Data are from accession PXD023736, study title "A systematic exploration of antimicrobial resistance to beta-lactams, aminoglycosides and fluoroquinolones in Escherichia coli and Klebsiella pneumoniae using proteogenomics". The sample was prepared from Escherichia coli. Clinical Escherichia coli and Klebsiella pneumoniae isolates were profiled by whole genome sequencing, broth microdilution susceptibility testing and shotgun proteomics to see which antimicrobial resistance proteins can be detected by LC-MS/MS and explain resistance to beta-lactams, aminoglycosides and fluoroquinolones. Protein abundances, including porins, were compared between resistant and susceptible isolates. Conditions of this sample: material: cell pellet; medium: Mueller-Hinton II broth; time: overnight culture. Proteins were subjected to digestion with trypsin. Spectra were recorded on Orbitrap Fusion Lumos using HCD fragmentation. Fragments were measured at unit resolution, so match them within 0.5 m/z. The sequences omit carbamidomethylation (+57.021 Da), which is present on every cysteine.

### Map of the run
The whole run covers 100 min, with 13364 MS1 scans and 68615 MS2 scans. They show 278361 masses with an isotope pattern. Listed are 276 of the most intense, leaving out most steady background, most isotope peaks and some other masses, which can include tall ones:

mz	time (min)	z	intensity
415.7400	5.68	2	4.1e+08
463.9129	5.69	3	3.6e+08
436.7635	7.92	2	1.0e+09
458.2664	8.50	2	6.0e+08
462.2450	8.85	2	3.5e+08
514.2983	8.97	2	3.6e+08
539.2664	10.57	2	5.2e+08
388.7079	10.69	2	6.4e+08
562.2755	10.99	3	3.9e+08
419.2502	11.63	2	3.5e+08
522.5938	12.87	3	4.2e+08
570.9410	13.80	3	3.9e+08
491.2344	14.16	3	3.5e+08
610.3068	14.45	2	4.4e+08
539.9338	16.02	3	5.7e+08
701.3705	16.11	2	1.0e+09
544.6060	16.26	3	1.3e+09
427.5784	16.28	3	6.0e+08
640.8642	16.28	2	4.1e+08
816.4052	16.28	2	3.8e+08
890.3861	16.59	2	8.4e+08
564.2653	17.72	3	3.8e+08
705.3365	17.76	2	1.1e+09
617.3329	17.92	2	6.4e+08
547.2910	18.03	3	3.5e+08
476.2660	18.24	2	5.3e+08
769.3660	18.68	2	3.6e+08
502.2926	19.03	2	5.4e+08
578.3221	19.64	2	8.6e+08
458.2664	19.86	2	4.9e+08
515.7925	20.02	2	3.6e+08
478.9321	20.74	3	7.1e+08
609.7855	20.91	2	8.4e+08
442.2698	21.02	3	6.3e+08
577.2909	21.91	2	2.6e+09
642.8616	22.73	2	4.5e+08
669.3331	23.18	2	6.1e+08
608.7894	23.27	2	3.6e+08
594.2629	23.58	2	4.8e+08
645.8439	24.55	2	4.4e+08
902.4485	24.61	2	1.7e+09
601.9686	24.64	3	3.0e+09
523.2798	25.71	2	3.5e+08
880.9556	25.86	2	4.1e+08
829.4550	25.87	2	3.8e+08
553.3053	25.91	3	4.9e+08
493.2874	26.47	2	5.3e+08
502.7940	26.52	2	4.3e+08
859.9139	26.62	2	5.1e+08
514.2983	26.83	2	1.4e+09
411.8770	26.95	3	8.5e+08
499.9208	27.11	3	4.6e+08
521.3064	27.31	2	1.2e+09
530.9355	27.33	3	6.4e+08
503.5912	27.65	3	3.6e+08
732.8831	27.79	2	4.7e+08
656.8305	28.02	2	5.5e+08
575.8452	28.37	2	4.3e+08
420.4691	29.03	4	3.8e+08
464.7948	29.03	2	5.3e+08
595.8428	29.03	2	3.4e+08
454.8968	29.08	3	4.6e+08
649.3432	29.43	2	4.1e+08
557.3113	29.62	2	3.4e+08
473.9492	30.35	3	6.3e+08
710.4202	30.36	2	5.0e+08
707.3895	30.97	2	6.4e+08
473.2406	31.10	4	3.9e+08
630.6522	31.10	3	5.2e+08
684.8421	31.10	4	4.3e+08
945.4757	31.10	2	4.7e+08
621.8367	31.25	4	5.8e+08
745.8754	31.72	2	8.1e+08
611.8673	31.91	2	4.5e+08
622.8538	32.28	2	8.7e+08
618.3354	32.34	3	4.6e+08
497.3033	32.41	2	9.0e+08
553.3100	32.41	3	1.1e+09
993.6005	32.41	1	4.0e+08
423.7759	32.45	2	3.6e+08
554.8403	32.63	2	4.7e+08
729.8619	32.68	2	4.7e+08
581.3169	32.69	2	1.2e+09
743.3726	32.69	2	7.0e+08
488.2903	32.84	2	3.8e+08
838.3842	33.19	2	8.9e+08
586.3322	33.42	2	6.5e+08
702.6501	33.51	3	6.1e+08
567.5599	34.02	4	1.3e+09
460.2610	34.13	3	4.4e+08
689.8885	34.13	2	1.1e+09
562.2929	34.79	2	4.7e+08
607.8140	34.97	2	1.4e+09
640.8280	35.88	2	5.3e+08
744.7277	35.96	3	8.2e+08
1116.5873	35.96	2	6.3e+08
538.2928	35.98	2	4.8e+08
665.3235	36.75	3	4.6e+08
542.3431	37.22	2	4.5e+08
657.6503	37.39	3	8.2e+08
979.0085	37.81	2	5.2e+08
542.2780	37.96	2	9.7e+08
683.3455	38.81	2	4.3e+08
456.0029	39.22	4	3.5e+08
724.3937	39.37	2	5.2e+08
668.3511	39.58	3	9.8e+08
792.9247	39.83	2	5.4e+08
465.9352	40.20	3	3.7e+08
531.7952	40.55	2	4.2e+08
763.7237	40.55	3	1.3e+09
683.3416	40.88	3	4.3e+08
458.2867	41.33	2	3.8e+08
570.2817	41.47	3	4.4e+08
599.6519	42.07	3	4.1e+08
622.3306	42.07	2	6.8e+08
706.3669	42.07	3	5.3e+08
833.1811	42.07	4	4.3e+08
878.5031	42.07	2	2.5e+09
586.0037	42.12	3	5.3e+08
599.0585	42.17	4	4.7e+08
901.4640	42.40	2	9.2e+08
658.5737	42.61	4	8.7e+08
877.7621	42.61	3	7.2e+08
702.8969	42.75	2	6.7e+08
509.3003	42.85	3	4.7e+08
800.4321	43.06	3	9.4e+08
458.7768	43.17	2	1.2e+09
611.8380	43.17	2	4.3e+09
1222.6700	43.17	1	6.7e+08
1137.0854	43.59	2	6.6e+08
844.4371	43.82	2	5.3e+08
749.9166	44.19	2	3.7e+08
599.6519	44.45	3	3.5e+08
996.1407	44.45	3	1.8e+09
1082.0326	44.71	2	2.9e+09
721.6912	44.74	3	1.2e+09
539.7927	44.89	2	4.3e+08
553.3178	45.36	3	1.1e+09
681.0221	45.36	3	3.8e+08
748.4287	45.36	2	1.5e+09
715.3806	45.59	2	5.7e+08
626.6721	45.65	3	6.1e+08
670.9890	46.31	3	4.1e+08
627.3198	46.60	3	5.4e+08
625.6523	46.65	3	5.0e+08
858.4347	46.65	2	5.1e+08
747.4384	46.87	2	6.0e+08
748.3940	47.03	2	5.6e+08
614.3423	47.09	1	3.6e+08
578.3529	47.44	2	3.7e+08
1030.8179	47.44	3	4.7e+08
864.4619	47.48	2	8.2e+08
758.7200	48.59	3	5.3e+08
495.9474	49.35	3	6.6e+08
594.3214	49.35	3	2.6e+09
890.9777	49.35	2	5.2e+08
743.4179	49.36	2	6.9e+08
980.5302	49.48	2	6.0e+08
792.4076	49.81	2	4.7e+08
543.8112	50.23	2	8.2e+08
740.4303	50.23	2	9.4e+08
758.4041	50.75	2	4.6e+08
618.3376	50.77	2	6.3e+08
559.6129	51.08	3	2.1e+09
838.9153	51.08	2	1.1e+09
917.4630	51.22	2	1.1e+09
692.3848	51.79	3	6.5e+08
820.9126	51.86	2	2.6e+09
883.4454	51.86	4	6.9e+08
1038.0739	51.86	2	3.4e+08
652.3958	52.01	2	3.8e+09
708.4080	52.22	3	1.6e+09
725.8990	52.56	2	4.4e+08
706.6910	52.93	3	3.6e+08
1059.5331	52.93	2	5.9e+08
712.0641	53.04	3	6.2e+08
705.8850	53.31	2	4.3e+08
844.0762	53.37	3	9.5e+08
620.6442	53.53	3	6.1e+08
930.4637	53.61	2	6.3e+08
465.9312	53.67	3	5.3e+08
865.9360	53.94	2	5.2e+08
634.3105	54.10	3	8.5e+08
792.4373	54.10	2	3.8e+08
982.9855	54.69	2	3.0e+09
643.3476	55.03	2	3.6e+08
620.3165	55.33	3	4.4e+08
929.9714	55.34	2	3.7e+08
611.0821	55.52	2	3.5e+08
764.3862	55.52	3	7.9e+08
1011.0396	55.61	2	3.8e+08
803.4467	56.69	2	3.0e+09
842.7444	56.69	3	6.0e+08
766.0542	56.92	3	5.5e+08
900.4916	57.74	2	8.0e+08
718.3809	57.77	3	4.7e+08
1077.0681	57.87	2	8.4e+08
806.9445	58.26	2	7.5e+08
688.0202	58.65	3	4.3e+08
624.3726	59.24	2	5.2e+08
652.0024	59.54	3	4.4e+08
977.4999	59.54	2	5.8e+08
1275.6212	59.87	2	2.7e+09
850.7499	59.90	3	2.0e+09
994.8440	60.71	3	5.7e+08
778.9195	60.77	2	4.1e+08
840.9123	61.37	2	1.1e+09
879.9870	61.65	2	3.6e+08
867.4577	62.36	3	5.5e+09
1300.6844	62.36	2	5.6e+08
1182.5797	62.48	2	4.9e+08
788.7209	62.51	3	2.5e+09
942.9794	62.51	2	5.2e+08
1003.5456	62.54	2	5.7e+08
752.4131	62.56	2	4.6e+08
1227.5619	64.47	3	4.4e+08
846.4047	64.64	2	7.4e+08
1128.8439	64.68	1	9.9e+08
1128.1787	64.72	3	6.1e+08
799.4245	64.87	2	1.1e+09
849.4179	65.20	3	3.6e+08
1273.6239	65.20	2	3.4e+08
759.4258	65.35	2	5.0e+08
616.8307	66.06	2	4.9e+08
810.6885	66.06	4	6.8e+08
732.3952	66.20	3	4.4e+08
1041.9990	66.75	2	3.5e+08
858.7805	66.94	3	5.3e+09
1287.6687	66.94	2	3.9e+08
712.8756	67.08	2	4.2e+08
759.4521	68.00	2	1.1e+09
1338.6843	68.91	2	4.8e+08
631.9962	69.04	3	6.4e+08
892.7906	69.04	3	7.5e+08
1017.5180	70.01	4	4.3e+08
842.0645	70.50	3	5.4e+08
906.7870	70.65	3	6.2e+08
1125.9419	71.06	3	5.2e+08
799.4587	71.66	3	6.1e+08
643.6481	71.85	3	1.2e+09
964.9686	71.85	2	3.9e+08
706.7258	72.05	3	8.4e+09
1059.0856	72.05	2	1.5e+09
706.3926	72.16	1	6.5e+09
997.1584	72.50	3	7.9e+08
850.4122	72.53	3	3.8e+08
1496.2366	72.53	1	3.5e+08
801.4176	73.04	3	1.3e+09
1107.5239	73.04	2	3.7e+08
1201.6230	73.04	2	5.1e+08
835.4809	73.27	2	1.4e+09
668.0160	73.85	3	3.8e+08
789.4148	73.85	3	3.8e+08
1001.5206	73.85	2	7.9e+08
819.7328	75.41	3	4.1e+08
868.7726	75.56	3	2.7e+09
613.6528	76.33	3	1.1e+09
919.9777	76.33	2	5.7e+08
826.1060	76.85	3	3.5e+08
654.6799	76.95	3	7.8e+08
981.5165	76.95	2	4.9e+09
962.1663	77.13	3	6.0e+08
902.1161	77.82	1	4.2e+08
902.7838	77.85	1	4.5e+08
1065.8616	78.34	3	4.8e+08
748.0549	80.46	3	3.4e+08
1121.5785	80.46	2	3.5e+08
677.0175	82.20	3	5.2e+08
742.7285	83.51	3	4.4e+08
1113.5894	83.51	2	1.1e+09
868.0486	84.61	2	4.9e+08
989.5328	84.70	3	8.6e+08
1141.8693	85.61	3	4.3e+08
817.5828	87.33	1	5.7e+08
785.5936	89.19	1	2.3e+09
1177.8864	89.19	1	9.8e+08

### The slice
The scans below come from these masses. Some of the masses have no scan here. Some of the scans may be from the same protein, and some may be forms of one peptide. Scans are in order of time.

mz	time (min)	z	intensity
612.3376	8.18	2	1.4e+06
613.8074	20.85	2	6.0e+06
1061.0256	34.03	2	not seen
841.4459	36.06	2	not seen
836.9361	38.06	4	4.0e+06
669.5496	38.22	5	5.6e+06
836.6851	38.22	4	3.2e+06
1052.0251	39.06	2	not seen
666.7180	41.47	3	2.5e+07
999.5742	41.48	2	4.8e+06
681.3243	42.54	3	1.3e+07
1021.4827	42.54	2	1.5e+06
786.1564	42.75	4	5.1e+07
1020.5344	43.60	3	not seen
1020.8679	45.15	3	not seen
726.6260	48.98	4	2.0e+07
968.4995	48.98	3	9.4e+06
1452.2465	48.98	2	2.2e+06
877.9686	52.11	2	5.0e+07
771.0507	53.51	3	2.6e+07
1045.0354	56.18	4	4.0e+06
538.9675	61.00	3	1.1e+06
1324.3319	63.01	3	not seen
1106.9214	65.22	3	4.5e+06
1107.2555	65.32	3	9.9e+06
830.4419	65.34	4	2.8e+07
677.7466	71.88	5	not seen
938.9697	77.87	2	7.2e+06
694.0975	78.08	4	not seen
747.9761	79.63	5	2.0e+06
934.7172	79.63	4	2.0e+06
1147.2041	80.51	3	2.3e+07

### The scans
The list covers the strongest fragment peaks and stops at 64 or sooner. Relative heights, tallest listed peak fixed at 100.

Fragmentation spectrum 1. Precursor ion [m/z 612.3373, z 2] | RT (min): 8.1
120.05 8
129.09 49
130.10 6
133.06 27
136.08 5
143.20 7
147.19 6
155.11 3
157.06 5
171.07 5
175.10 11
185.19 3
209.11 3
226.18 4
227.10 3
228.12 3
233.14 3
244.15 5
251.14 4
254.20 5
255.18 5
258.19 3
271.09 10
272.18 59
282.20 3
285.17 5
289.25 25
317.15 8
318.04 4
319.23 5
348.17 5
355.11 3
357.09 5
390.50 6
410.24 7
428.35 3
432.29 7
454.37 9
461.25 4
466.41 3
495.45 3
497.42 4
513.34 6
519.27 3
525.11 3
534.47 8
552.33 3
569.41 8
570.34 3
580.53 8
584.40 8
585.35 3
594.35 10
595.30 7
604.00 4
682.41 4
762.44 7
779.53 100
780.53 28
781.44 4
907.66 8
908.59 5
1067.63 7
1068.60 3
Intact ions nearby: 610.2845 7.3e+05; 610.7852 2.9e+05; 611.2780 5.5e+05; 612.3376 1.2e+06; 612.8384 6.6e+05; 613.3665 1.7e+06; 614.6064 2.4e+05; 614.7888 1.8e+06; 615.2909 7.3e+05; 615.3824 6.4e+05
Candidate: GVCKPLHLGSR, 99%
Source protein: 1,4-dihydroxy-2-naphthoyl-CoA hydrolase (menI, P77781)
Matched peaks: y(7) (779.53), a(2) (129.09), y(7) isotope (780.53), a(3) (289.25), y(1) (175.10), y(8)++ (454.37), y(5) (569.41), y(8) (907.66), b(3) (317.15), y(9) (1067.63), y(7)-NH3 (762.44), y(4) (432.29), y(3) (319.23), y(8) isotope (908.59), y(5)++ (285.17), y(2)-H2O (244.15), y(6) (682.41), b(4)-NH3 (428.35), y(5) isotope (570.34), y(5)-NH3 (552.33), y(9) isotope (1068.60)

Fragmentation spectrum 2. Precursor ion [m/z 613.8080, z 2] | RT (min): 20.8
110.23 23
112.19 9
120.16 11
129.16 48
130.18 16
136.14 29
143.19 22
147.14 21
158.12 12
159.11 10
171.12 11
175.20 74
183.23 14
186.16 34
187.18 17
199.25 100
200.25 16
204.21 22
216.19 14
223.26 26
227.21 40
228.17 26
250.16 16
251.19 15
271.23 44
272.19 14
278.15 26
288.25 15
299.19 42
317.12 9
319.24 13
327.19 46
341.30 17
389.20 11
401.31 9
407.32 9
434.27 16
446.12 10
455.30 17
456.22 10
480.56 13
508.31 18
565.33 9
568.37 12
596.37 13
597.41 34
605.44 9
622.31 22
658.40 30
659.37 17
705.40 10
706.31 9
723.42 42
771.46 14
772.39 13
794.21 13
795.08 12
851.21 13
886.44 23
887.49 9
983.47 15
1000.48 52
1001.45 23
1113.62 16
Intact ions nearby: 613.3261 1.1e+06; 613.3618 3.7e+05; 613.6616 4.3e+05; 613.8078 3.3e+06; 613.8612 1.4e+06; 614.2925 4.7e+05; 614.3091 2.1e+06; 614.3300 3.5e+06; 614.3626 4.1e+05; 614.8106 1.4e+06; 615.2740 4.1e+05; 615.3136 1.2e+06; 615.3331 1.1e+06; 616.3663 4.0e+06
Candidate: ILNYTNTEMK, 99%
Source protein: Uncharacterized lipoprotein YdcL (ydcL, P64452)
Matched peaks: a(2) (199.25), y(8) (1000.48), y(1)-H2O (129.16), y(6) (723.42), b(2) (227.21), Y immonium (136.14), y(2) (278.15), y(7) (886.44), y(8) isotope (1001.45), y(5) (622.31), y(1) (147.14), y(4) (508.31), b(3) (341.30), y(9) (1113.62), y(8)-NH3 (983.47), y(3)-H2O (389.20), y(6)-H2O (705.40), y(7) isotope (887.49), y(3) (407.32)

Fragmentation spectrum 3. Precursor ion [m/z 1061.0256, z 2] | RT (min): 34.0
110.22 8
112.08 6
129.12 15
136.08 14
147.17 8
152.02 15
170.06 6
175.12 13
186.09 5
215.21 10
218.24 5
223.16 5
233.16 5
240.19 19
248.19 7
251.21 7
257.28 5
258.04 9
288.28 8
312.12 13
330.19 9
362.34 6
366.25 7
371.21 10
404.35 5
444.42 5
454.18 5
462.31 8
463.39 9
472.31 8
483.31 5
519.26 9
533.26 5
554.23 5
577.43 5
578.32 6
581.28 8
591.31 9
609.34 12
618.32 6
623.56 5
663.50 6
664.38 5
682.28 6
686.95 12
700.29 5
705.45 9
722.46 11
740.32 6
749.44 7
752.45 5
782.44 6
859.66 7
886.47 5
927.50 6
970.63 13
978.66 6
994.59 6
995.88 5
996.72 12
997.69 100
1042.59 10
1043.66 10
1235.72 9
Candidate: [Acetyl]-SQLTHINAAGEAHMVDVSAK, 99%
Source protein: Cyclic pyranopterin monophosphate synthase (moaC, P0A740)
Matched peaks: b(2)-H2O (240.19), y(1)-H2O (129.12), y(19)++ (996.72), b(5) (609.34), b(13)++ (686.95), b(6) (722.46), b(3) (371.21), y(5) (519.26), b(5)-H2O (591.31), b(2) (258.04), b(6)-NH3 (705.45), b(12) (1235.72), b(4) (472.31), y(1) (147.17), H immonium (110.22), a(5) (581.28), y(3)-NH3 (288.28), y(7) (749.44), y(6) (618.32), b(9) (978.66), y(2) (218.24), y(4) (404.35), y(8) (886.47), y(14)++ (700.29), b(4)-H2O (454.18), a(4) (444.42)

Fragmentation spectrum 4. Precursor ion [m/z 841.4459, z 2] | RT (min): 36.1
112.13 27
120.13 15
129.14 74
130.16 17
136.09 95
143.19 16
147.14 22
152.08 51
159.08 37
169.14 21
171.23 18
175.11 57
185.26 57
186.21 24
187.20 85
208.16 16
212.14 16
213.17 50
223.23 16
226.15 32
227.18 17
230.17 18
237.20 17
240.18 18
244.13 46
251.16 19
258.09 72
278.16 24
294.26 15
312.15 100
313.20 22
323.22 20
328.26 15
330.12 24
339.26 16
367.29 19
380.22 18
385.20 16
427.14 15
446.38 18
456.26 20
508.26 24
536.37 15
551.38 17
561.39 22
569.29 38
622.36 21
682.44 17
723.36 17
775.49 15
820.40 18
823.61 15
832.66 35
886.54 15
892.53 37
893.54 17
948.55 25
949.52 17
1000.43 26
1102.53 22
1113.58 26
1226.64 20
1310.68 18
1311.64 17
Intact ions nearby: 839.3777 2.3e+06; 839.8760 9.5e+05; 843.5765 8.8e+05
Relative to scan 2, the neutral mass is about 455.28 Da heavier. The peaks in common include that scan's y(1), y(2), y(4), y(5), y(6), y(7), y(8) and y(9). Shifted by that mass: scan 2's b(2) to 682.44 (b(6) here).
Candidate: VLDKILNYTNTEMK, 99%
Source protein: Uncharacterized lipoprotein YdcL (ydcL, P64452)
Matched peaks: Y immonium (136.09), y(1)-H2O (129.14), a(2) (185.26), b(2) (213.17), b(5) (569.29), prec-H2O++ (832.66), y(9) (1113.58), y(8) (1000.43), y(4) (508.26), y(2) (278.16), y(1) (147.14), y(5) (622.36), y(10) (1226.64), b(4) (456.26), b(6) (682.44), b(5)-H2O (551.38), y(6) (723.36), y(7) (886.54), b(3) (328.26)

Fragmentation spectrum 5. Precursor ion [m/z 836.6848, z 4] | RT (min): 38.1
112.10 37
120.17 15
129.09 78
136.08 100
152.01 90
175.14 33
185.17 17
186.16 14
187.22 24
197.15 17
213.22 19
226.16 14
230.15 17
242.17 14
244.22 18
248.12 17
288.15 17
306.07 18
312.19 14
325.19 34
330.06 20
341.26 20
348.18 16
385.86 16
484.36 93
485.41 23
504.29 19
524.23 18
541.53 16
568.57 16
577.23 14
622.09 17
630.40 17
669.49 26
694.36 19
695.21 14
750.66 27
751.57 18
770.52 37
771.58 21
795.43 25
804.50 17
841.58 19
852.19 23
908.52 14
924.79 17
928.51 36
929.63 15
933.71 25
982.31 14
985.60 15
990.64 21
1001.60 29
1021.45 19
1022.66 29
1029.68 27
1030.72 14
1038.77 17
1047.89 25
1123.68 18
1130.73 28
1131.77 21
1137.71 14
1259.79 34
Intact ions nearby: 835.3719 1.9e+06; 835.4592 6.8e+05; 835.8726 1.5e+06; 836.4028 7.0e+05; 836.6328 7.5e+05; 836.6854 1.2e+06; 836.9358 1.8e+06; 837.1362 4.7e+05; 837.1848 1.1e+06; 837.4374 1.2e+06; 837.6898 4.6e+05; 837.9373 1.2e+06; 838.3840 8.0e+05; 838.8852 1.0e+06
Candidate: ITQPDKYSGFLNNYSDLKETTSATGKPVLR, 99%
Source protein: Uncharacterized lipoprotein YdcL (ydcL, P64452)
Matched peaks: Y immonium (136.08), y(4) (484.36), y(7) (770.52), y(9) (928.51), b(3)-H2O (325.19), y(12) (1259.79), y(1) (175.14), y(11) (1130.73), y(10) (1029.68), y(6) (669.49), y(19)++ (1047.89), y(17)++ (933.71), a(2) (187.22), y(4) isotope (485.41), y(16)++ (852.19), y(7) isotope (771.58), y(11) isotope (1131.77), b(9) or y(18)++ (990.64), y(8) (841.58), y(2) (288.15), y(12)++ (630.40), y(19)-H2O++ (1038.77), b(2)-H2O (197.15), y(7)++ (385.86), y(9) isotope (929.63), F immonium (120.17), b(10) (1137.71), y(10) isotope (1030.72)

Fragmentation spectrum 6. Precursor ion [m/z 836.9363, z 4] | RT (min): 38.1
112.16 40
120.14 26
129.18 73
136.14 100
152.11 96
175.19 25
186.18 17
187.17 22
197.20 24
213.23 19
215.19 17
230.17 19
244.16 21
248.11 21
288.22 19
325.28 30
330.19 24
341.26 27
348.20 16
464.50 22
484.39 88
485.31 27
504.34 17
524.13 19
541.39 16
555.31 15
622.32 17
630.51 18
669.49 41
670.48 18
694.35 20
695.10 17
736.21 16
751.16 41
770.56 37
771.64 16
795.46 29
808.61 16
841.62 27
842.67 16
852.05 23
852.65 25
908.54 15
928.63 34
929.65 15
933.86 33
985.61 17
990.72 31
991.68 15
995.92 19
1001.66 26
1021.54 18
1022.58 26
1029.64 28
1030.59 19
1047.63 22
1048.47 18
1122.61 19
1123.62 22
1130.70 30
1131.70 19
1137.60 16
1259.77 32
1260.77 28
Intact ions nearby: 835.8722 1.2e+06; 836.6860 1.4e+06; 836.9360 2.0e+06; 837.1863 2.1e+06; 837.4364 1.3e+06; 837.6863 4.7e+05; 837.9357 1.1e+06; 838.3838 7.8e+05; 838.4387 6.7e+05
Candidate: ITQPDKYSGFLNNYSDLKETTSATGKPVLR isolated at M+1, 85%
Source protein: Uncharacterized lipoprotein YdcL (ydcL, P64452)
Matched peaks: Y immonium (136.14), y(4) (484.39), y(14)++ (751.16), y(6) (669.49), y(7) (770.56), y(9) (928.63), y(17)++ (933.86), y(12) (1259.77), y(18)++ (990.72), b(3)-H2O (325.28), y(11) (1130.70), y(10) (1029.64), y(12) isotope (1260.77), y(4) isotope (485.31), y(8) (841.62), F immonium (120.14), y(1) (175.19), b(2)-H2O (197.20), y(16)++ (852.05), y(19)++ (1047.63), a(2) (187.17), y(11) isotope (1131.70), y(10) isotope (1030.59), y(2) (288.22), y(6) isotope (670.48), y(12)++ (630.51), b(2) (215.19), y(8) isotope (842.67), y(7) isotope (771.64), b(10) (1137.60), y(15)++ (808.61), b(5) (555.31), y(9) isotope (929.65)

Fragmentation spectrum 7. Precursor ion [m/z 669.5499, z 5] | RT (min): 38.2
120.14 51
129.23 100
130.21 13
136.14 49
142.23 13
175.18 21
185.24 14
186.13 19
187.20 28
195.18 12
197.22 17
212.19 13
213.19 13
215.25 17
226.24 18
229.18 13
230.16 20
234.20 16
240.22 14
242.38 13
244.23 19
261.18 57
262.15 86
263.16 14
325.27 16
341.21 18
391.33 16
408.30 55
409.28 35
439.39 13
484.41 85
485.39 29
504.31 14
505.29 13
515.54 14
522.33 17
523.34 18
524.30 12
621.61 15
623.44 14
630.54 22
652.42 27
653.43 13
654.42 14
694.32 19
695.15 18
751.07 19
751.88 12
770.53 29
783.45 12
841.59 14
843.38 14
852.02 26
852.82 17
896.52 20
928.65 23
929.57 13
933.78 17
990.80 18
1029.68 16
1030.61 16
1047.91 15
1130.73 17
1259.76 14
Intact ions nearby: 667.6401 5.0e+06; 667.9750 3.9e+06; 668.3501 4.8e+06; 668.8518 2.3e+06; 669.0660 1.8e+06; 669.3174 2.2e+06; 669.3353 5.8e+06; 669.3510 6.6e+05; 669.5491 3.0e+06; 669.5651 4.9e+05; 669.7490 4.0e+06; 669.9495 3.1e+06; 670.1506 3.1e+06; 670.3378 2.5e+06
Same neutral mass as scan 5, in a different charge state and at about the same time. Shared peaks include scan 5's y(9), y(10), y(11), y(12), y(12)++, y(16)++, y(17)++ and y(19)++.
Candidate: ITQPDKYSGFLNNYSDLKETTSATGKPVLR, 99%
Source protein: Uncharacterized lipoprotein YdcL (ydcL, P64452)
Matched peaks: y(4) (484.41), F immonium (120.14), Y immonium (136.14), y(4) isotope (485.39), y(7) (770.53), a(2) (187.20), y(6)-NH3 (652.42), y(16)++ (852.02), y(9) (928.65), y(12)++ (630.54), y(1) (175.18), y(14)++ (751.07), y(18)++ (990.80), y(11) (1130.73), b(2) (215.25), b(2)-H2O (197.22), y(17)++ (933.78), b(3)-H2O (325.27), y(10) (1029.68), y(19)++ (1047.91), y(12) (1259.76), y(10)++ (515.54), y(8) (841.59), y(9) isotope (929.57), y(6)-NH3 isotope (653.43)

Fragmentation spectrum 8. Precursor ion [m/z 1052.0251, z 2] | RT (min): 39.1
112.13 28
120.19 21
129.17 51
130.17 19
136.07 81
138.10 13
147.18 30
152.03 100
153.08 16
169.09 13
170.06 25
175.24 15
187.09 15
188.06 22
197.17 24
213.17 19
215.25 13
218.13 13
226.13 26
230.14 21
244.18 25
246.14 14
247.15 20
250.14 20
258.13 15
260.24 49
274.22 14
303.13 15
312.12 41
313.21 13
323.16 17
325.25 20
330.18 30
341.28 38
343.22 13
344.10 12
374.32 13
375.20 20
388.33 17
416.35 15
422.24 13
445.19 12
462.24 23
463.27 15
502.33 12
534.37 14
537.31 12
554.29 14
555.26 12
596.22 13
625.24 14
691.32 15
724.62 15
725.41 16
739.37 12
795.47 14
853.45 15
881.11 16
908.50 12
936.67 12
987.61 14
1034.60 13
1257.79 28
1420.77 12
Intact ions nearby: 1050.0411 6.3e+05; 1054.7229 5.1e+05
Candidate: ITQPDKYSGFLNNYSDLK, 99%
Source protein: Uncharacterized lipoprotein YdcL (ydcL, P64452)
Matched peaks: Y immonium (136.07), y(1)-H2O (129.17), y(2) (260.24), y(1) (147.18), y(11) (1257.79), b(2)-H2O (197.17), y(4) (462.24), F immonium (120.19), y(3) (375.20), b(3)-H2O (325.25), y(15)++ (881.11), y(7) (853.45), a(2) (187.09), y(5) (625.24), b(3) (343.22), b(2) (215.25), b(4)-H2O (422.24), b(5) (555.26), b(5)-H2O (537.31), y(12) (1420.77), y(6) (739.37)

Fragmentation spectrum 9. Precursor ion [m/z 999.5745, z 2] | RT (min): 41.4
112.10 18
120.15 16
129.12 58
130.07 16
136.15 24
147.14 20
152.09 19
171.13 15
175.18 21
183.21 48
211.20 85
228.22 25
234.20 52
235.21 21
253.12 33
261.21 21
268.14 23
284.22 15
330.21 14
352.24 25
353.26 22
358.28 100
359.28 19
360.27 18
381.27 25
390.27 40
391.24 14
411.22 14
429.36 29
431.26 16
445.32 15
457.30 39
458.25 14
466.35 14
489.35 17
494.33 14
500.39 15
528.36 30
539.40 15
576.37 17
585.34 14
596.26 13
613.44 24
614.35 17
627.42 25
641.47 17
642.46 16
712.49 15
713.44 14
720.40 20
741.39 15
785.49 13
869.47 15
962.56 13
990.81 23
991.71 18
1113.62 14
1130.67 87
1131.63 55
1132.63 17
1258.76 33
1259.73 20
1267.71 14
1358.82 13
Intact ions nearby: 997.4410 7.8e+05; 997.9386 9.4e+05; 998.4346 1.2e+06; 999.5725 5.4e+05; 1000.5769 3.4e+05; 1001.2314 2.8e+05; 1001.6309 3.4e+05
Candidate: LGLPLFVKPANQGSSVGVSK, 99%
Source protein: D-alanine--D-alanine ligase A (ddlA, P0A6J9)
Matched peaks: y(12) (1130.67), y(1)-H2O (129.12), y(12) isotope (1131.63), y(2) (234.20), y(4) (390.27), y(13) (1258.76), b(4) (381.27), a(6) (613.44), prec-H2O++ (990.81), y(1) (147.14), y(8) (720.40), y(13) isotope (1259.73), y(6) (576.37), y(5) (489.35), b(6) (641.47), F immonium (120.15), a(7) (712.49), b(2) (171.13), b(3) (284.22), y(12)-NH3 (1113.62), a(5) (466.35), b(5) (494.33), y(4) isotope (391.24), y(10) (962.56)

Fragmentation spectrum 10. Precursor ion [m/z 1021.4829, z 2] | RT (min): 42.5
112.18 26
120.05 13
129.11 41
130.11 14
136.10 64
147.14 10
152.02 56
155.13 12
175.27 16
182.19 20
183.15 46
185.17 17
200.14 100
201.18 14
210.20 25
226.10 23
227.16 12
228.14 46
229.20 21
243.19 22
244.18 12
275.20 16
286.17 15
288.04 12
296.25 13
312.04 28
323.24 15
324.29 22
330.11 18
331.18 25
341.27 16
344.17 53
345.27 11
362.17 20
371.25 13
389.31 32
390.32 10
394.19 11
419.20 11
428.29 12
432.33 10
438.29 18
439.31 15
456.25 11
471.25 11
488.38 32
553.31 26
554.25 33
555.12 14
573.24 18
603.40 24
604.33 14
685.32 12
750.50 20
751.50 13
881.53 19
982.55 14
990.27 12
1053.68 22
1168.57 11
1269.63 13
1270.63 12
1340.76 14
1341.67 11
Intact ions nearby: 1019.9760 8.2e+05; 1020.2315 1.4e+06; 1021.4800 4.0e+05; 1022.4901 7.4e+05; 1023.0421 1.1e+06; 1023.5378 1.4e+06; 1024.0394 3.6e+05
Candidate: QVIDDMATDATMFDVNKK, 99%
Source protein: Uncharacterized lipoprotein YdcL (ydcL, P64452)
Matched peaks: a(2) (200.14), b(2) (228.14), y(1)-H2O (129.11), b(5)-NH3 (554.25), y(4) (488.38), y(3) (389.31), b(5)-H2O (553.31), b(2)-H2O (210.20), y(5) (603.40), y(9) (1053.68), b(3)-NH3 (324.29), y(6) (750.50), y(7) (881.53), b(4)-H2O (438.29), b(3) (341.27), y(2) (275.20), b(3)-H2O (323.24), y(8) (982.55), y(12) (1340.76), b(5)-NH3 isotope (555.12), y(11) (1269.63), F immonium (120.05), y(3)-H2O (371.25), a(4) (428.29), b(6)-NH3 (685.32), y(11) isotope (1270.63), y(12) isotope (1341.67), y(10) (1168.57), b(4) (456.25), y(3) isotope (390.32), y(1) (147.14)

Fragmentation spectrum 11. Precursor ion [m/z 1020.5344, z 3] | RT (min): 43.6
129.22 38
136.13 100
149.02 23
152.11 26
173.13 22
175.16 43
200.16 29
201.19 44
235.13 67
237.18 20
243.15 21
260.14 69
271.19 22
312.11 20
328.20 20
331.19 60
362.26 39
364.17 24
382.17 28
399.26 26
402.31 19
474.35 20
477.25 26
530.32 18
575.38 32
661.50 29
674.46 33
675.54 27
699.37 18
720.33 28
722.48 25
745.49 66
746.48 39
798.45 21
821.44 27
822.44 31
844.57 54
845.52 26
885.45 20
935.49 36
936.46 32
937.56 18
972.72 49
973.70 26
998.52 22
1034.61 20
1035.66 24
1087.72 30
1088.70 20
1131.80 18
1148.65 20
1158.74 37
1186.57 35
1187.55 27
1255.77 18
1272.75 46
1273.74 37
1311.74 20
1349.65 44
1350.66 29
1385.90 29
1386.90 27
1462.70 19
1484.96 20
Candidate: AEYTPHVDTGDYIIVLNADKVAVTGNKR, 99%
Source protein: Large ribosomal subunit protein uL13 (rplM, P0AA12)
Matched peaks: Y immonium (136.13), y(7) (745.49), y(8) (844.57), y(9) (972.72), y(12) (1272.75), b(12) (1349.65), b(2) (201.19), y(1) (175.16), y(7) isotope (746.48), y(11) (1158.74), y(12) isotope (1273.74), b(11) (1186.57), y(6) (674.46), y(5) (575.38), y(10) (1087.72), y(13) (1385.90), b(12) isotope (1350.66), y(13) isotope (1386.90), b(11) isotope (1187.55), y(8) isotope (845.52), y(9) isotope (973.70), y(2)++ (152.11), b(19)-H2O++ (1035.66), b(3) (364.17), a(2) (173.13), b(7) (798.45), y(10) isotope (1088.70), y(14) (1484.96), a(8) or b(16)-H2O++ (885.45), y(4) (474.35), b(13) (1462.70), y(12)-NH3 (1255.77), y(21)++ (1131.80), b(6) (699.37)

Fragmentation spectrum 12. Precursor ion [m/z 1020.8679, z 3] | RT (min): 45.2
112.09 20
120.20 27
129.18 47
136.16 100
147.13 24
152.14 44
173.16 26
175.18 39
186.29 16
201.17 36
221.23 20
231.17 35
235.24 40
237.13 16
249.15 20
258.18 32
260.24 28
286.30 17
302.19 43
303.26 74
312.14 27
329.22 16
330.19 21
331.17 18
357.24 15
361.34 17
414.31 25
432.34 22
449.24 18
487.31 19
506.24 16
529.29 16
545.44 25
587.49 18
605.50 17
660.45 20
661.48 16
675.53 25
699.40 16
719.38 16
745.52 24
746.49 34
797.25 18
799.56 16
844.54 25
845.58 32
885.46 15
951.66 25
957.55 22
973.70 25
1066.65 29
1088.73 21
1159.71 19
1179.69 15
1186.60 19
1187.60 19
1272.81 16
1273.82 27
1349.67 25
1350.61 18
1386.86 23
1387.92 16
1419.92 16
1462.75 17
Relative to scan 11, the neutral mass is about 1.00 Da heavier. Shared peaks include scan 11's b(2), b(6), b(11), b(12), b(13), y(1) and y(2)++.
Candidate: AEYTPHVDTGDYIIVLNADKVAVTGN[Deamidated]KR, 90%
Source protein: Large ribosomal subunit protein uL13 (rplM, P0AA12)
Matched peaks: Y immonium (136.16), y(2) (303.26), y(2)++ (152.14), y(1) (175.18), b(2) (201.17), y(7) (746.49), y(8) (845.58), y(12) (1273.82), a(2) (173.16), y(6) or b(12)++ (675.53), y(9) (973.70), b(17)++ (951.66), b(12) (1349.67), y(13) (1386.86), y(10) (1088.73), y(11) (1159.71), b(11) (1186.60), b(12) isotope (1350.61), y(2)-NH3 (286.30), b(13) (1462.75), y(13) isotope (1387.92), b(6) (699.40), a(8) or b(16)-H2O++ (885.46)

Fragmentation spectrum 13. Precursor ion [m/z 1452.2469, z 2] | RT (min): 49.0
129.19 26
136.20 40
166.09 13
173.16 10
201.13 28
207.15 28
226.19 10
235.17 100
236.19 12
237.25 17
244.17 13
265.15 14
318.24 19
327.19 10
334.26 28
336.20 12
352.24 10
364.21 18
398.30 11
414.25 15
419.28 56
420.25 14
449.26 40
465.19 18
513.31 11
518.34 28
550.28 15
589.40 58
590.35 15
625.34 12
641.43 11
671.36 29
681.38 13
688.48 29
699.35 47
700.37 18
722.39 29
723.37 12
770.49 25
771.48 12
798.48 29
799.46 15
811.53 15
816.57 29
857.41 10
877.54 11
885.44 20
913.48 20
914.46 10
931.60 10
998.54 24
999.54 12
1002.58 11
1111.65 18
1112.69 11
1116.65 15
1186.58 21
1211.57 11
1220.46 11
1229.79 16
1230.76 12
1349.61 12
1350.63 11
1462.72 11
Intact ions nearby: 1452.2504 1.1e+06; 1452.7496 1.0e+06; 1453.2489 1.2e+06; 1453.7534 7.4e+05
Against scan 11, this peptide measures about 156.10 Da lighter. Shared peaks include that scan's b(2), b(3), b(6), b(7), b(11), b(12) and b(13). Shifted by that mass: scan 11's y(4) to 318.24 (y(3) here), y(5) to 419.28 (y(4) here), y(6) to 518.34 (y(5) here), y(7) to 589.40 (y(6) here), y(8) to 688.48 (y(7) here).
Candidate: AEYTPHVDTGDYIIVLNADKVAVTGNK, 99%
Source protein: Large ribosomal subunit protein uL13 (rplM, P0AA12)
Matched peaks: y(6) (589.40), y(4) (419.28), b(6) (699.35), Y immonium (136.20), y(7) (688.48), y(8) (816.57), b(7) (798.48), a(6) (671.36), b(2) (201.13), y(5) (518.34), y(1)-H2O (129.19), a(7) (770.49), b(11) (1186.58), b(8) (913.48), a(8) (885.44), y(3) (318.24), b(4) (465.19), b(3) (364.21), b(6) isotope (700.37), y(12) (1229.79), b(7) isotope (799.46), y(11) (1116.65), y(6) isotope (590.35), y(4) isotope (420.25), b(6)-H2O (681.38), y(2)-NH3 (244.17), y(12) isotope (1230.76), b(12) (1349.61), a(3) (336.20), b(13) (1462.72), y(23)++ (1220.46), y(10) (1002.58), b(12) isotope (1350.63), y(9) (931.60), a(2) (173.16), b(8) isotope (914.46)

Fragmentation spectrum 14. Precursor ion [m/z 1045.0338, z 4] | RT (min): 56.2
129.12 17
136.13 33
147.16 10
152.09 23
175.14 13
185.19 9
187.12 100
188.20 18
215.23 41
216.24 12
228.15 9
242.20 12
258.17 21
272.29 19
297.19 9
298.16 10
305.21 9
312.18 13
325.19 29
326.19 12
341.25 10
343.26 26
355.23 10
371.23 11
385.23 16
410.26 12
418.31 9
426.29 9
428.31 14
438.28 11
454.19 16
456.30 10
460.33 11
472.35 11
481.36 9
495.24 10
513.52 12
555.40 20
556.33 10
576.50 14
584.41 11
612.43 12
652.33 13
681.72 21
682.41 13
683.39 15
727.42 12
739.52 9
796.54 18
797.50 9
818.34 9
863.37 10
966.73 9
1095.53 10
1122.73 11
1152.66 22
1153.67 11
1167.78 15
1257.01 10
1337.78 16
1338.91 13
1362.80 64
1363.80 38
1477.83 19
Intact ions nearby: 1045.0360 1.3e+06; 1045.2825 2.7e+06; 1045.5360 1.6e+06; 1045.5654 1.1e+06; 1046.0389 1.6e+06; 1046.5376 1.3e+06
Candidate: TIAGEIGSSTMPHKVNPIDFENSEGNLGLSNAVLQHLASK isolated at M+1, 80%
Source protein: Adenylosuccinate lyase (purB, P0AB89), if the peptide is right
Matched peaks: a(2) (187.12), b(2) (215.23), b(4)-H2O (325.19), b(4) (343.26), a(3) (258.17), y(5) (555.40), y(7) (796.54), y(1)-H2O (129.12), y(13) (1337.78), y(6) (683.39), y(11) (1167.78), y(13) isotope (1338.91), b(5) (472.35), y(11)++ (584.41), y(1) (147.16), y(7) isotope (797.50), y(9) (966.73), y(3) (305.21), y(4) (418.31)

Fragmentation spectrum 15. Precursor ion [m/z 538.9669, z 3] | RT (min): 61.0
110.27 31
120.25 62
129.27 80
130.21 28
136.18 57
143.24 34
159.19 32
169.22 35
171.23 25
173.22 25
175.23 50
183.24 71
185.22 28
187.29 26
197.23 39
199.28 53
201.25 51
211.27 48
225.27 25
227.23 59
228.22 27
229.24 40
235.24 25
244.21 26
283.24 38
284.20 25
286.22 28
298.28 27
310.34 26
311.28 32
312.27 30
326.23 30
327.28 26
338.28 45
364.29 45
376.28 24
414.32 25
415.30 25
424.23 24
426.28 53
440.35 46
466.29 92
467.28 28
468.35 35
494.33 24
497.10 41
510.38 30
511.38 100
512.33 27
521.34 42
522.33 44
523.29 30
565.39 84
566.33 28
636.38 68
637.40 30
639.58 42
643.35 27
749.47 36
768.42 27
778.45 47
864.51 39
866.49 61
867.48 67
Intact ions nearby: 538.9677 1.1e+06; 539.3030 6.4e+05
Candidate: [Gln->pyro-Glu]-QLIDGIKDLAVQYR, 99%
Source protein: Adenylosuccinate lyase (purB, P0AB89)
Matched peaks: y(3) (466.29), y(4) (565.39), y(5) (636.38), b(8) (866.49), Y immonium (136.18), y(1) (175.23), y(2) or b(3) (338.28), y(11)++ or b(12)++ (639.58), y(8)++ (497.10), a(2) (197.23), y(7) (864.51), y(6) (749.47), y(5) isotope (637.40), b(5) (510.38), y(4) isotope (566.33), y(3) isotope (467.28), a(3) (310.34), b(2) (225.27), b(7)++ (376.28)

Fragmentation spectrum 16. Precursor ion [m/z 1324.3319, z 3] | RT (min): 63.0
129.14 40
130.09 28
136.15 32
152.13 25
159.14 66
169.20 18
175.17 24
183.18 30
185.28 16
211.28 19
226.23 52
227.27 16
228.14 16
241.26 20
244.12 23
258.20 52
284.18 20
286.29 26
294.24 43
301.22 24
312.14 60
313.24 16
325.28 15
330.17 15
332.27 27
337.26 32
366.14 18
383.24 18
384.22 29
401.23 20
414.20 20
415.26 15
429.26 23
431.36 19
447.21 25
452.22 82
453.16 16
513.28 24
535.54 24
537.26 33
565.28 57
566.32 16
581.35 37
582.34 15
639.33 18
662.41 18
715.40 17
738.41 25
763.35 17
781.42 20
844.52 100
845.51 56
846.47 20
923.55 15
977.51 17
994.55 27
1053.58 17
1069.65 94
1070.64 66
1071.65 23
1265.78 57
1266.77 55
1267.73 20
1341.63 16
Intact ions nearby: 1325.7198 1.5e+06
Candidate: WVDPSFDQSKYDSIVWNPITYYPVPKPSTQVGQK isolated at M+1, 85%
Source protein: Uncharacterized lipoprotein YdcL (ydcL, P64452)
Matched peaks: y(8) (844.52), y(10) (1069.65), y(10) isotope (1070.64), W immonium (159.14), y(12) (1265.78), y(8) isotope (845.51), y(12) isotope (1266.77), a(2) (258.20), y(1)-H2O (129.14), Y immonium (136.15), y(3) (332.27), b(2) (286.29), y(10)++ (535.54), b(3) (401.23), y(4) (431.36), b(3)-H2O (383.24), b(16)++ (977.51)

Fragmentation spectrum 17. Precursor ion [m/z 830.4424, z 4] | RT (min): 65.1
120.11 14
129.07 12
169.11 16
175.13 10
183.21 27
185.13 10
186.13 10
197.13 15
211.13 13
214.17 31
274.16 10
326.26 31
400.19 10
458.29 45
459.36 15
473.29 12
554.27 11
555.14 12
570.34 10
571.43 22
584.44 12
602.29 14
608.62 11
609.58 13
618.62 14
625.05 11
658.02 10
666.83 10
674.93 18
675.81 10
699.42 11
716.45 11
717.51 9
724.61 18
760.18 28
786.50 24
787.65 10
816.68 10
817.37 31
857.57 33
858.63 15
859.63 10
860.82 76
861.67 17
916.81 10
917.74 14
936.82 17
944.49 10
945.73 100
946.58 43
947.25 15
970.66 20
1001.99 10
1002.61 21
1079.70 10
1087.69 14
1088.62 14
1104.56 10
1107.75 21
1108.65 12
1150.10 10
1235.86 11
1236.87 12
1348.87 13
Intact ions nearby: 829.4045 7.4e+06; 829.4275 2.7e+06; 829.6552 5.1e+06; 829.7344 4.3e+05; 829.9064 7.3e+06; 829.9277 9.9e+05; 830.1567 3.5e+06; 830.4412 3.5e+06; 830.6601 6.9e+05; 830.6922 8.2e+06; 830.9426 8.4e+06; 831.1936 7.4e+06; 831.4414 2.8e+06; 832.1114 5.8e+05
Candidate: VNPIDFENSEGNLGLSNAVLQHLASKLPVSR, 99%
Source protein: Adenylosuccinate lyase (purB, P0AB89)
Matched peaks: y(18)++ (945.73), y(16)++ (860.82), y(4) (458.29), y(8) (857.57), b(2) (214.17), y(15)++ (817.37), y(14)++ (760.18), y(7) (786.50), y(5) (571.43), y(10) (1107.75), y(9) (970.66), y(12)++ (674.93), y(13)++ (724.61), b(18)++ or y(18)-H2O++ (936.82), b(2)-NH3 (197.13), y(8) isotope (858.63), y(4) isotope (459.36), F immonium (120.11), y(11)++ (618.62), y(21)++ (1087.69), y(12) (1348.87), y(10) isotope (1108.65), y(11) (1235.86), y(6) (699.42), a(2) (186.13), y(1) (175.13), y(7) isotope (787.65), y(19)++ (1001.99)

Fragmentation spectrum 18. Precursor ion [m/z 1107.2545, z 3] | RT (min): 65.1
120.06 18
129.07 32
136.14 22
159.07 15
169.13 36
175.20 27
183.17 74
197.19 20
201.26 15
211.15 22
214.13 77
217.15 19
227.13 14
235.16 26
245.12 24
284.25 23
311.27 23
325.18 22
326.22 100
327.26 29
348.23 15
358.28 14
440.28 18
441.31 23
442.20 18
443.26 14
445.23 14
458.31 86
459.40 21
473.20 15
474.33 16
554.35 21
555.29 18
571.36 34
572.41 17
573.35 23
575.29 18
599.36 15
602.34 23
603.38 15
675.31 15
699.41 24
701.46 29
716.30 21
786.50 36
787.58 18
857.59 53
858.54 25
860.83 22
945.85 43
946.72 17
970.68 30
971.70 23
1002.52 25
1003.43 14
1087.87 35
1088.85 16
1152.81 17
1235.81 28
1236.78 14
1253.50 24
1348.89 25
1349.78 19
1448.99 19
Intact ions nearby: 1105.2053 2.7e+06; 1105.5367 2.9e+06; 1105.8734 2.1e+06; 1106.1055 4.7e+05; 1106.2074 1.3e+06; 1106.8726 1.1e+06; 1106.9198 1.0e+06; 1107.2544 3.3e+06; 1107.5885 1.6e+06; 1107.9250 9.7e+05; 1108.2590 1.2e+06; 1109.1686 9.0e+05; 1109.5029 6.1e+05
Candidate: VNPIDFENSEGNLGLSNAVLQ[Deamidated]HLASKLPVSR, 50%; alternatively VNPIDFENSEGNLGLSN[Deamidated]AVLQHLASKLPVSR, 20%; alternatively VNPIDFENSEGNLGLSNAVLQHLASKLPVSR isolated at M+1, 10%
Source protein: Adenylosuccinate lyase (purB, P0AB89), if the peptide is right
Matched peaks (top candidate): y(4) (458.31), b(2) (214.13), y(8) (857.59), y(18)++ (945.85), y(7) (786.50), y(21)++ (1087.87), y(5) (571.36), y(9) (970.68), y(1) (175.20), y(8) isotope (858.54), y(19)++ (1002.52), y(6) (699.41), y(2)-NH3 (245.12), y(24)++ (1253.50), y(4)-NH3 (441.31), y(9) isotope (971.70), b(3) (311.27), y(4) isotope (459.40), y(5)-NH3 or y(10)++ (554.35), b(2)-NH3 (197.19), y(12) (1349.78), y(27)++ or y(13) (1448.99), y(4)-H2O (440.28), y(7) isotope (787.58), F immonium (120.06), y(5) isotope (572.41), y(22)++ (1152.81)

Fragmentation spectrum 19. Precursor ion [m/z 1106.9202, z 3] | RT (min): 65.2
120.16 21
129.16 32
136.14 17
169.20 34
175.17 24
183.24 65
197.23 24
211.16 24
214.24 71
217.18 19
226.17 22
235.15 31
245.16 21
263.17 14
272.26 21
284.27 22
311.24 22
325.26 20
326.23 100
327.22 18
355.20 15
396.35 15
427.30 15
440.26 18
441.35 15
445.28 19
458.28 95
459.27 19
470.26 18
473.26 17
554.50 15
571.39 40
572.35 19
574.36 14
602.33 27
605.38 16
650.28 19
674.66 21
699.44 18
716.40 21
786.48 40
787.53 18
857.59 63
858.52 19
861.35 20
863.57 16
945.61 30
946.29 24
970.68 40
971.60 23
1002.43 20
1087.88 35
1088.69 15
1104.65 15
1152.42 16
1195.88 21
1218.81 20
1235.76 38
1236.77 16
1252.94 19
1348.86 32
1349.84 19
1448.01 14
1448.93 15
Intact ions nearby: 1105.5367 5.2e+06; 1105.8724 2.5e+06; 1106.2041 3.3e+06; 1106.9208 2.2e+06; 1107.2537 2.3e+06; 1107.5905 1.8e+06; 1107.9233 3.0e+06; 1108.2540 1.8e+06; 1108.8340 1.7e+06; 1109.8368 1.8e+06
The same neutral mass as scan 17, at another charge and at about the same time. The peaks in common include scan 17's y(7), y(8), y(9), y(11), y(12), y(18)++, y(19)++ and y(21)++.
Candidate: VNPIDFENSEGNLGLSNAVLQHLASKLPVSR, 99%
Source protein: Adenylosuccinate lyase (purB, P0AB89)
Matched peaks: y(4) (458.28), b(2) (214.24), y(8) (857.59), y(9) (970.68), y(7) (786.48), y(5) (571.39), y(11) (1235.76), y(21)++ (1087.88), y(12) (1348.86), y(18)++ (945.61), y(1) (175.17), b(2)-NH3 (197.23), y(9) isotope (971.60), b(3) (311.24), y(23)++ (1195.88), F immonium (120.16), y(2)-NH3 (245.16), y(19)++ (1002.43), y(11)-NH3 (1218.81), y(24)++ (1252.94), y(8) isotope (858.52), y(12) isotope (1349.84), y(5) isotope (572.35), y(4) isotope (459.27), y(7) isotope (787.53), y(6) (699.44), y(4)-H2O (440.26), y(11) isotope (1236.77), y(22)++ (1152.42), a(4) (396.35), y(13) (1448.01), y(16)+++ (574.36)

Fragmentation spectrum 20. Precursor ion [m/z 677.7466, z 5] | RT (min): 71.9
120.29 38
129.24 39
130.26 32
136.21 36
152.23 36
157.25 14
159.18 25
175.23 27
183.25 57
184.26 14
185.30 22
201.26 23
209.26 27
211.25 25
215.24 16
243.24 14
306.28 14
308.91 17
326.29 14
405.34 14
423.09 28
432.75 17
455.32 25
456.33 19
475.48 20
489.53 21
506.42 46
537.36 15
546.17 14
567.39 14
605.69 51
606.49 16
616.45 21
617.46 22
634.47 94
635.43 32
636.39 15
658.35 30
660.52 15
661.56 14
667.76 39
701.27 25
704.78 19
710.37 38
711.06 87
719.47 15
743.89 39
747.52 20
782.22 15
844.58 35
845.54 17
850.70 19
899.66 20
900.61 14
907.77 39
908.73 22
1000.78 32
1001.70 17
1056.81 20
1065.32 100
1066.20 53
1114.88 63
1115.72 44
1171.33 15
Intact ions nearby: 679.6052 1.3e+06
Candidate: LEVNRDHLLDELDHNWEVLAEPIQTVMR, 99%
Source protein: Adenylosuccinate lyase (purB, P0AB89)
Matched peaks: b(17)++ (1065.32), y(5) (634.47), b(18)++ (1114.88), b(15)+++ (605.69), y(4) (506.42), b(16)+++ or b(11)++ (667.76), b(15)++ (907.77), y(7) (844.58), y(5) isotope (635.43), b(16)++ (1000.78), y(7)++ (423.09), y(1) (175.23), W immonium (159.18), y(5)-NH3 (617.46), y(5)-H2O (616.45), b(8)++ (489.53), y(6) (747.52), b(14)++ (850.70), y(7) isotope (845.54), b(7)++ (432.75), a(2) (215.24), b(13)++ (782.22), b(19)++ (1171.33), y(1)-H2O (157.25), b(2) (243.24), y(2) (306.28), y(3) (405.34), b(9)++ (546.17)

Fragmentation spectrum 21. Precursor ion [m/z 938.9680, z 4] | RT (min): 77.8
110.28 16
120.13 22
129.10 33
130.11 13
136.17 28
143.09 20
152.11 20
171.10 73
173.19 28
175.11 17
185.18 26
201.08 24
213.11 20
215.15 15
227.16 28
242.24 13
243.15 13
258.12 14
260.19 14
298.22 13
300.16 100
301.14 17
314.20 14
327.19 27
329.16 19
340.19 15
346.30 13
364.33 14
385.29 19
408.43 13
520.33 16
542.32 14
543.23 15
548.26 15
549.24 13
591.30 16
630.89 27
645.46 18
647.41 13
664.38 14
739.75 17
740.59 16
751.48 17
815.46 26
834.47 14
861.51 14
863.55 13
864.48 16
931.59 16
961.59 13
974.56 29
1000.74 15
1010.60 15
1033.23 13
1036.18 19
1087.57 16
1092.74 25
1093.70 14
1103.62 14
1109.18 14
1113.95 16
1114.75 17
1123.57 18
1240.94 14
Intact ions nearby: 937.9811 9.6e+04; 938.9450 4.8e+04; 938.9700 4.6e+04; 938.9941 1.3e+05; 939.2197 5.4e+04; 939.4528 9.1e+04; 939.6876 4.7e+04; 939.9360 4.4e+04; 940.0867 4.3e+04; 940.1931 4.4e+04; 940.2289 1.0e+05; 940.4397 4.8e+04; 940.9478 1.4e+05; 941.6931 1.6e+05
Candidate: VAEIPELHAVSEFIHFACTSEDINNLSHALM[Oxidation]LK isolated at M+1, 85%
Source protein: Adenylosuccinate lyase (purB, P0AB89)
Matched peaks: b(3) (300.16), b(2) (171.10), y(1)-H2O (129.10), y(7) (815.46), F immonium (120.13), a(2) (143.09), a(4) (385.29), y(16)++ or y(24)+++ (931.59), y(4) (520.33), y(5) (591.30), y(19)++ (1109.18), a(8) (861.51), y(2) (260.19), y(2)-H2O (242.24), y(7)++ (408.43)

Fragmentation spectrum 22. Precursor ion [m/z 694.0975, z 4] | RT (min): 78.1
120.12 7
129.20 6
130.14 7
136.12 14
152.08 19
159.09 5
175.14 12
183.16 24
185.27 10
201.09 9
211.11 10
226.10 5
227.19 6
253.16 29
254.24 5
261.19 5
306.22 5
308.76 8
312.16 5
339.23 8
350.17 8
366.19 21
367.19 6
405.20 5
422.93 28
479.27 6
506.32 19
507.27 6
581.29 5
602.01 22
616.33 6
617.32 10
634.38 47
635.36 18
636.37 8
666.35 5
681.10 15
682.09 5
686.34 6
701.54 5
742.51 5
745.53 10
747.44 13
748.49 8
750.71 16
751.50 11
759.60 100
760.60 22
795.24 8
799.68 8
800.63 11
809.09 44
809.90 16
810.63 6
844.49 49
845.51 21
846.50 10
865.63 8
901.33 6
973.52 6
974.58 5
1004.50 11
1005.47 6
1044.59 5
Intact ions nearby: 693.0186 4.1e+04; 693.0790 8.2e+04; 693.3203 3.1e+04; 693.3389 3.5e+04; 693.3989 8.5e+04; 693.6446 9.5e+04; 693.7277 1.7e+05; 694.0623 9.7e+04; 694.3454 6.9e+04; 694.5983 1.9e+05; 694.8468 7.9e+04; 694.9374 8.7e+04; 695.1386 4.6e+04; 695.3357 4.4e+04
Relative to scan 20, the neutral mass is about 611.34 Da lighter. The peaks in common include that scan's y(1), y(2), y(3), y(4), y(5), y(6), y(7) and y(7)++. Moved by the same mass, divided by the ion's charge: that scan's b(15)++ to 602.01 (b(10)++ here), b(17)++ to 759.60 (b(12)++ here), b(18)++ to 809.09 (b(13)++ here), b(19)++ to 865.63 (b(14)++ here).
Candidate: DHLLDELDHNWEVLAEPIQTVMR, 99%
Source protein: Adenylosuccinate lyase (purB, P0AB89)
Matched peaks: b(12)++ (759.60), y(7) (844.49), y(5) (634.38), b(13)++ (809.09), b(2) (253.16), y(7)++ (422.93), b(10)++ (602.01), y(7) isotope (845.51), b(3) (366.19), y(4) (506.32), y(5) isotope (635.36), y(6) (747.44), y(1) (175.14), y(5)-NH3 (617.32), b(14)++ (865.63), y(6) isotope (748.49), b(4) (479.27), y(5)-H2O (616.33), b(3) isotope (367.19), y(4) isotope (507.27), y(8) (973.52), W immonium (159.09), y(9) (1044.59), y(3) (405.20), y(2) (306.22)

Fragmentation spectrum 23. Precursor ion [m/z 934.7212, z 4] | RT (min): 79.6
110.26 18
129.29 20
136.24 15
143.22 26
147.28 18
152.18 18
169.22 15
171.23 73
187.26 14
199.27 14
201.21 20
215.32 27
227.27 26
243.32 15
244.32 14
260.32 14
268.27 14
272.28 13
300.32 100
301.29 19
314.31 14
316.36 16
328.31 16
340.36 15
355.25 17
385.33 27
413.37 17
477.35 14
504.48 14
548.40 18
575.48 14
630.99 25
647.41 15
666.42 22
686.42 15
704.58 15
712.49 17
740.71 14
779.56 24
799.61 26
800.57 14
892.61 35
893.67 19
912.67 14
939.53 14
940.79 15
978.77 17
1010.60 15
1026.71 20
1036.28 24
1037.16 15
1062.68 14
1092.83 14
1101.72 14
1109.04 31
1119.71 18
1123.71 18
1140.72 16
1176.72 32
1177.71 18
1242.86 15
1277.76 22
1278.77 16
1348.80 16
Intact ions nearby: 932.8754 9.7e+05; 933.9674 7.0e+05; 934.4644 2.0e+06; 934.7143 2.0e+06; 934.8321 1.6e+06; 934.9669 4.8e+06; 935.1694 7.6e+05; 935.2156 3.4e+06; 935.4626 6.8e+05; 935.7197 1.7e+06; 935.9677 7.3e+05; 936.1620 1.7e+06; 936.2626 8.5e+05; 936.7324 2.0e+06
Candidate: VAEIPELHAVSEFIHFACTSEDINNLSHALMLK, 90%
Source protein: Adenylosuccinate lyase (purB, P0AB89)
Matched peaks: b(3) (300.32), b(2) (171.23), y(29)+++ (1109.04), a(4) (385.33), y(7) (799.61), a(2) (143.22), y(1)-H2O (129.29), y(9) (1026.71), y(1) (147.28), y(10)-NH3 (1123.71), H immonium (110.26), y(6) (712.49), b(4) (413.37), y(10) (1140.72), y(2)-NH3 (243.32), y(8) (912.67), y(5) (575.48), y(4) (504.48), y(2) (260.32), y(7) isotope (800.57), a(3) (272.28)

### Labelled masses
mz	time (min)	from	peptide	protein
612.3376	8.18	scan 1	GVCKPLHLGSR	menI
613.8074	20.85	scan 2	ILNYTNTEMK	ydcL
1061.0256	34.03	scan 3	[Acetyl]-SQLTHINAAGEAHMVDVSAK	moaC
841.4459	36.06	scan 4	VLDKILNYTNTEMK	ydcL
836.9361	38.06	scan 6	ITQPDKYSGFLNNYSDLKETTSATGKPVLR isolated at M+1	ydcL
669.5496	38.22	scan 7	ITQPDKYSGFLNNYSDLKETTSATGKPVLR	ydcL
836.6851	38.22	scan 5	ITQPDKYSGFLNNYSDLKETTSATGKPVLR	ydcL
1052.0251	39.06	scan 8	ITQPDKYSGFLNNYSDLK	ydcL
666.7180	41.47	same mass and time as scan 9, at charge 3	LGLPLFVKPANQGSSVGVSK	ddlA
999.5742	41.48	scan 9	LGLPLFVKPANQGSSVGVSK	ddlA
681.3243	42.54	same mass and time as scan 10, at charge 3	QVIDDMATDATMFDVNKK	ydcL
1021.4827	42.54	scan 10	QVIDDMATDATMFDVNKK	ydcL
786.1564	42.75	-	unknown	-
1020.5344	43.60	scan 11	AEYTPHVDTGDYIIVLNADKVAVTGNKR	rplM
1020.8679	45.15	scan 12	AEYTPHVDTGDYIIVLNADKVAVTGN[Deamidated]KR	rplM
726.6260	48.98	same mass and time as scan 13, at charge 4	AEYTPHVDTGDYIIVLNADKVAVTGNK	rplM
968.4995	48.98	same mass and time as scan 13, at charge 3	AEYTPHVDTGDYIIVLNADKVAVTGNK	rplM
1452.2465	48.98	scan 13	AEYTPHVDTGDYIIVLNADKVAVTGNK	rplM
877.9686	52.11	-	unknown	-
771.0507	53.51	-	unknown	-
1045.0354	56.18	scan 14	TIAGEIGSSTMPHKVNPIDFENSEGNLGLSNAVLQHLASK isolated at M+1 (uncertain)	purB, if the peptide is right
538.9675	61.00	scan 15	[Gln->pyro-Glu]-QLIDGIKDLAVQYR	purB
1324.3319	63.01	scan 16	WVDPSFDQSKYDSIVWNPITYYPVPKPSTQVGQK isolated at M+1	ydcL
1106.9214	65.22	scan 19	VNPIDFENSEGNLGLSNAVLQHLASKLPVSR	purB
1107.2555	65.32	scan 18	VNPIDFENSEGNLGLSNAVLQ[Deamidated]HLASKLPVSR (only a guess)	purB, if the peptide is right
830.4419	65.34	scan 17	VNPIDFENSEGNLGLSNAVLQHLASKLPVSR	purB
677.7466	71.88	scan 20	LEVNRDHLLDELDHNWEVLAEPIQTVMR	purB
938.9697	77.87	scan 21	VAEIPELHAVSEFIHFACTSEDINNLSHALM[Oxidation]LK isolated at M+1	purB
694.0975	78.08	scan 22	DHLLDELDHNWEVLAEPIQTVMR	purB
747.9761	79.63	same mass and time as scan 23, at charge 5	VAEIPELHAVSEFIHFACTSEDINNLSHALMLK	purB
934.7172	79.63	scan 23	VAEIPELHAVSEFIHFACTSEDINNLSHALMLK	purB
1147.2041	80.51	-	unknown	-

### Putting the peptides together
- Scans 2, 4, 5, 6, 7, 8, 10 and 16: 6 peptides of Uncharacterized lipoprotein YdcL (ydcL, P64452). These scans cover residues 25-102 and 205-222 of its 222 residues.
- Scans 11, 12 and 13: 2 peptides of Large ribosomal subunit protein uL13 (rplM, P0AA12). These scans cover residues 42-69 of its 142 residues.
- Scans 15, 17, 19, 20, 21, 22 and 23: 5 peptides of Adenylosuccinate lyase (purB, P0AB89). These scans cover residues 104-136, 149-162, 302-332 and 367-394 of its 456 residues. Scans 14 and 18 may belong here too.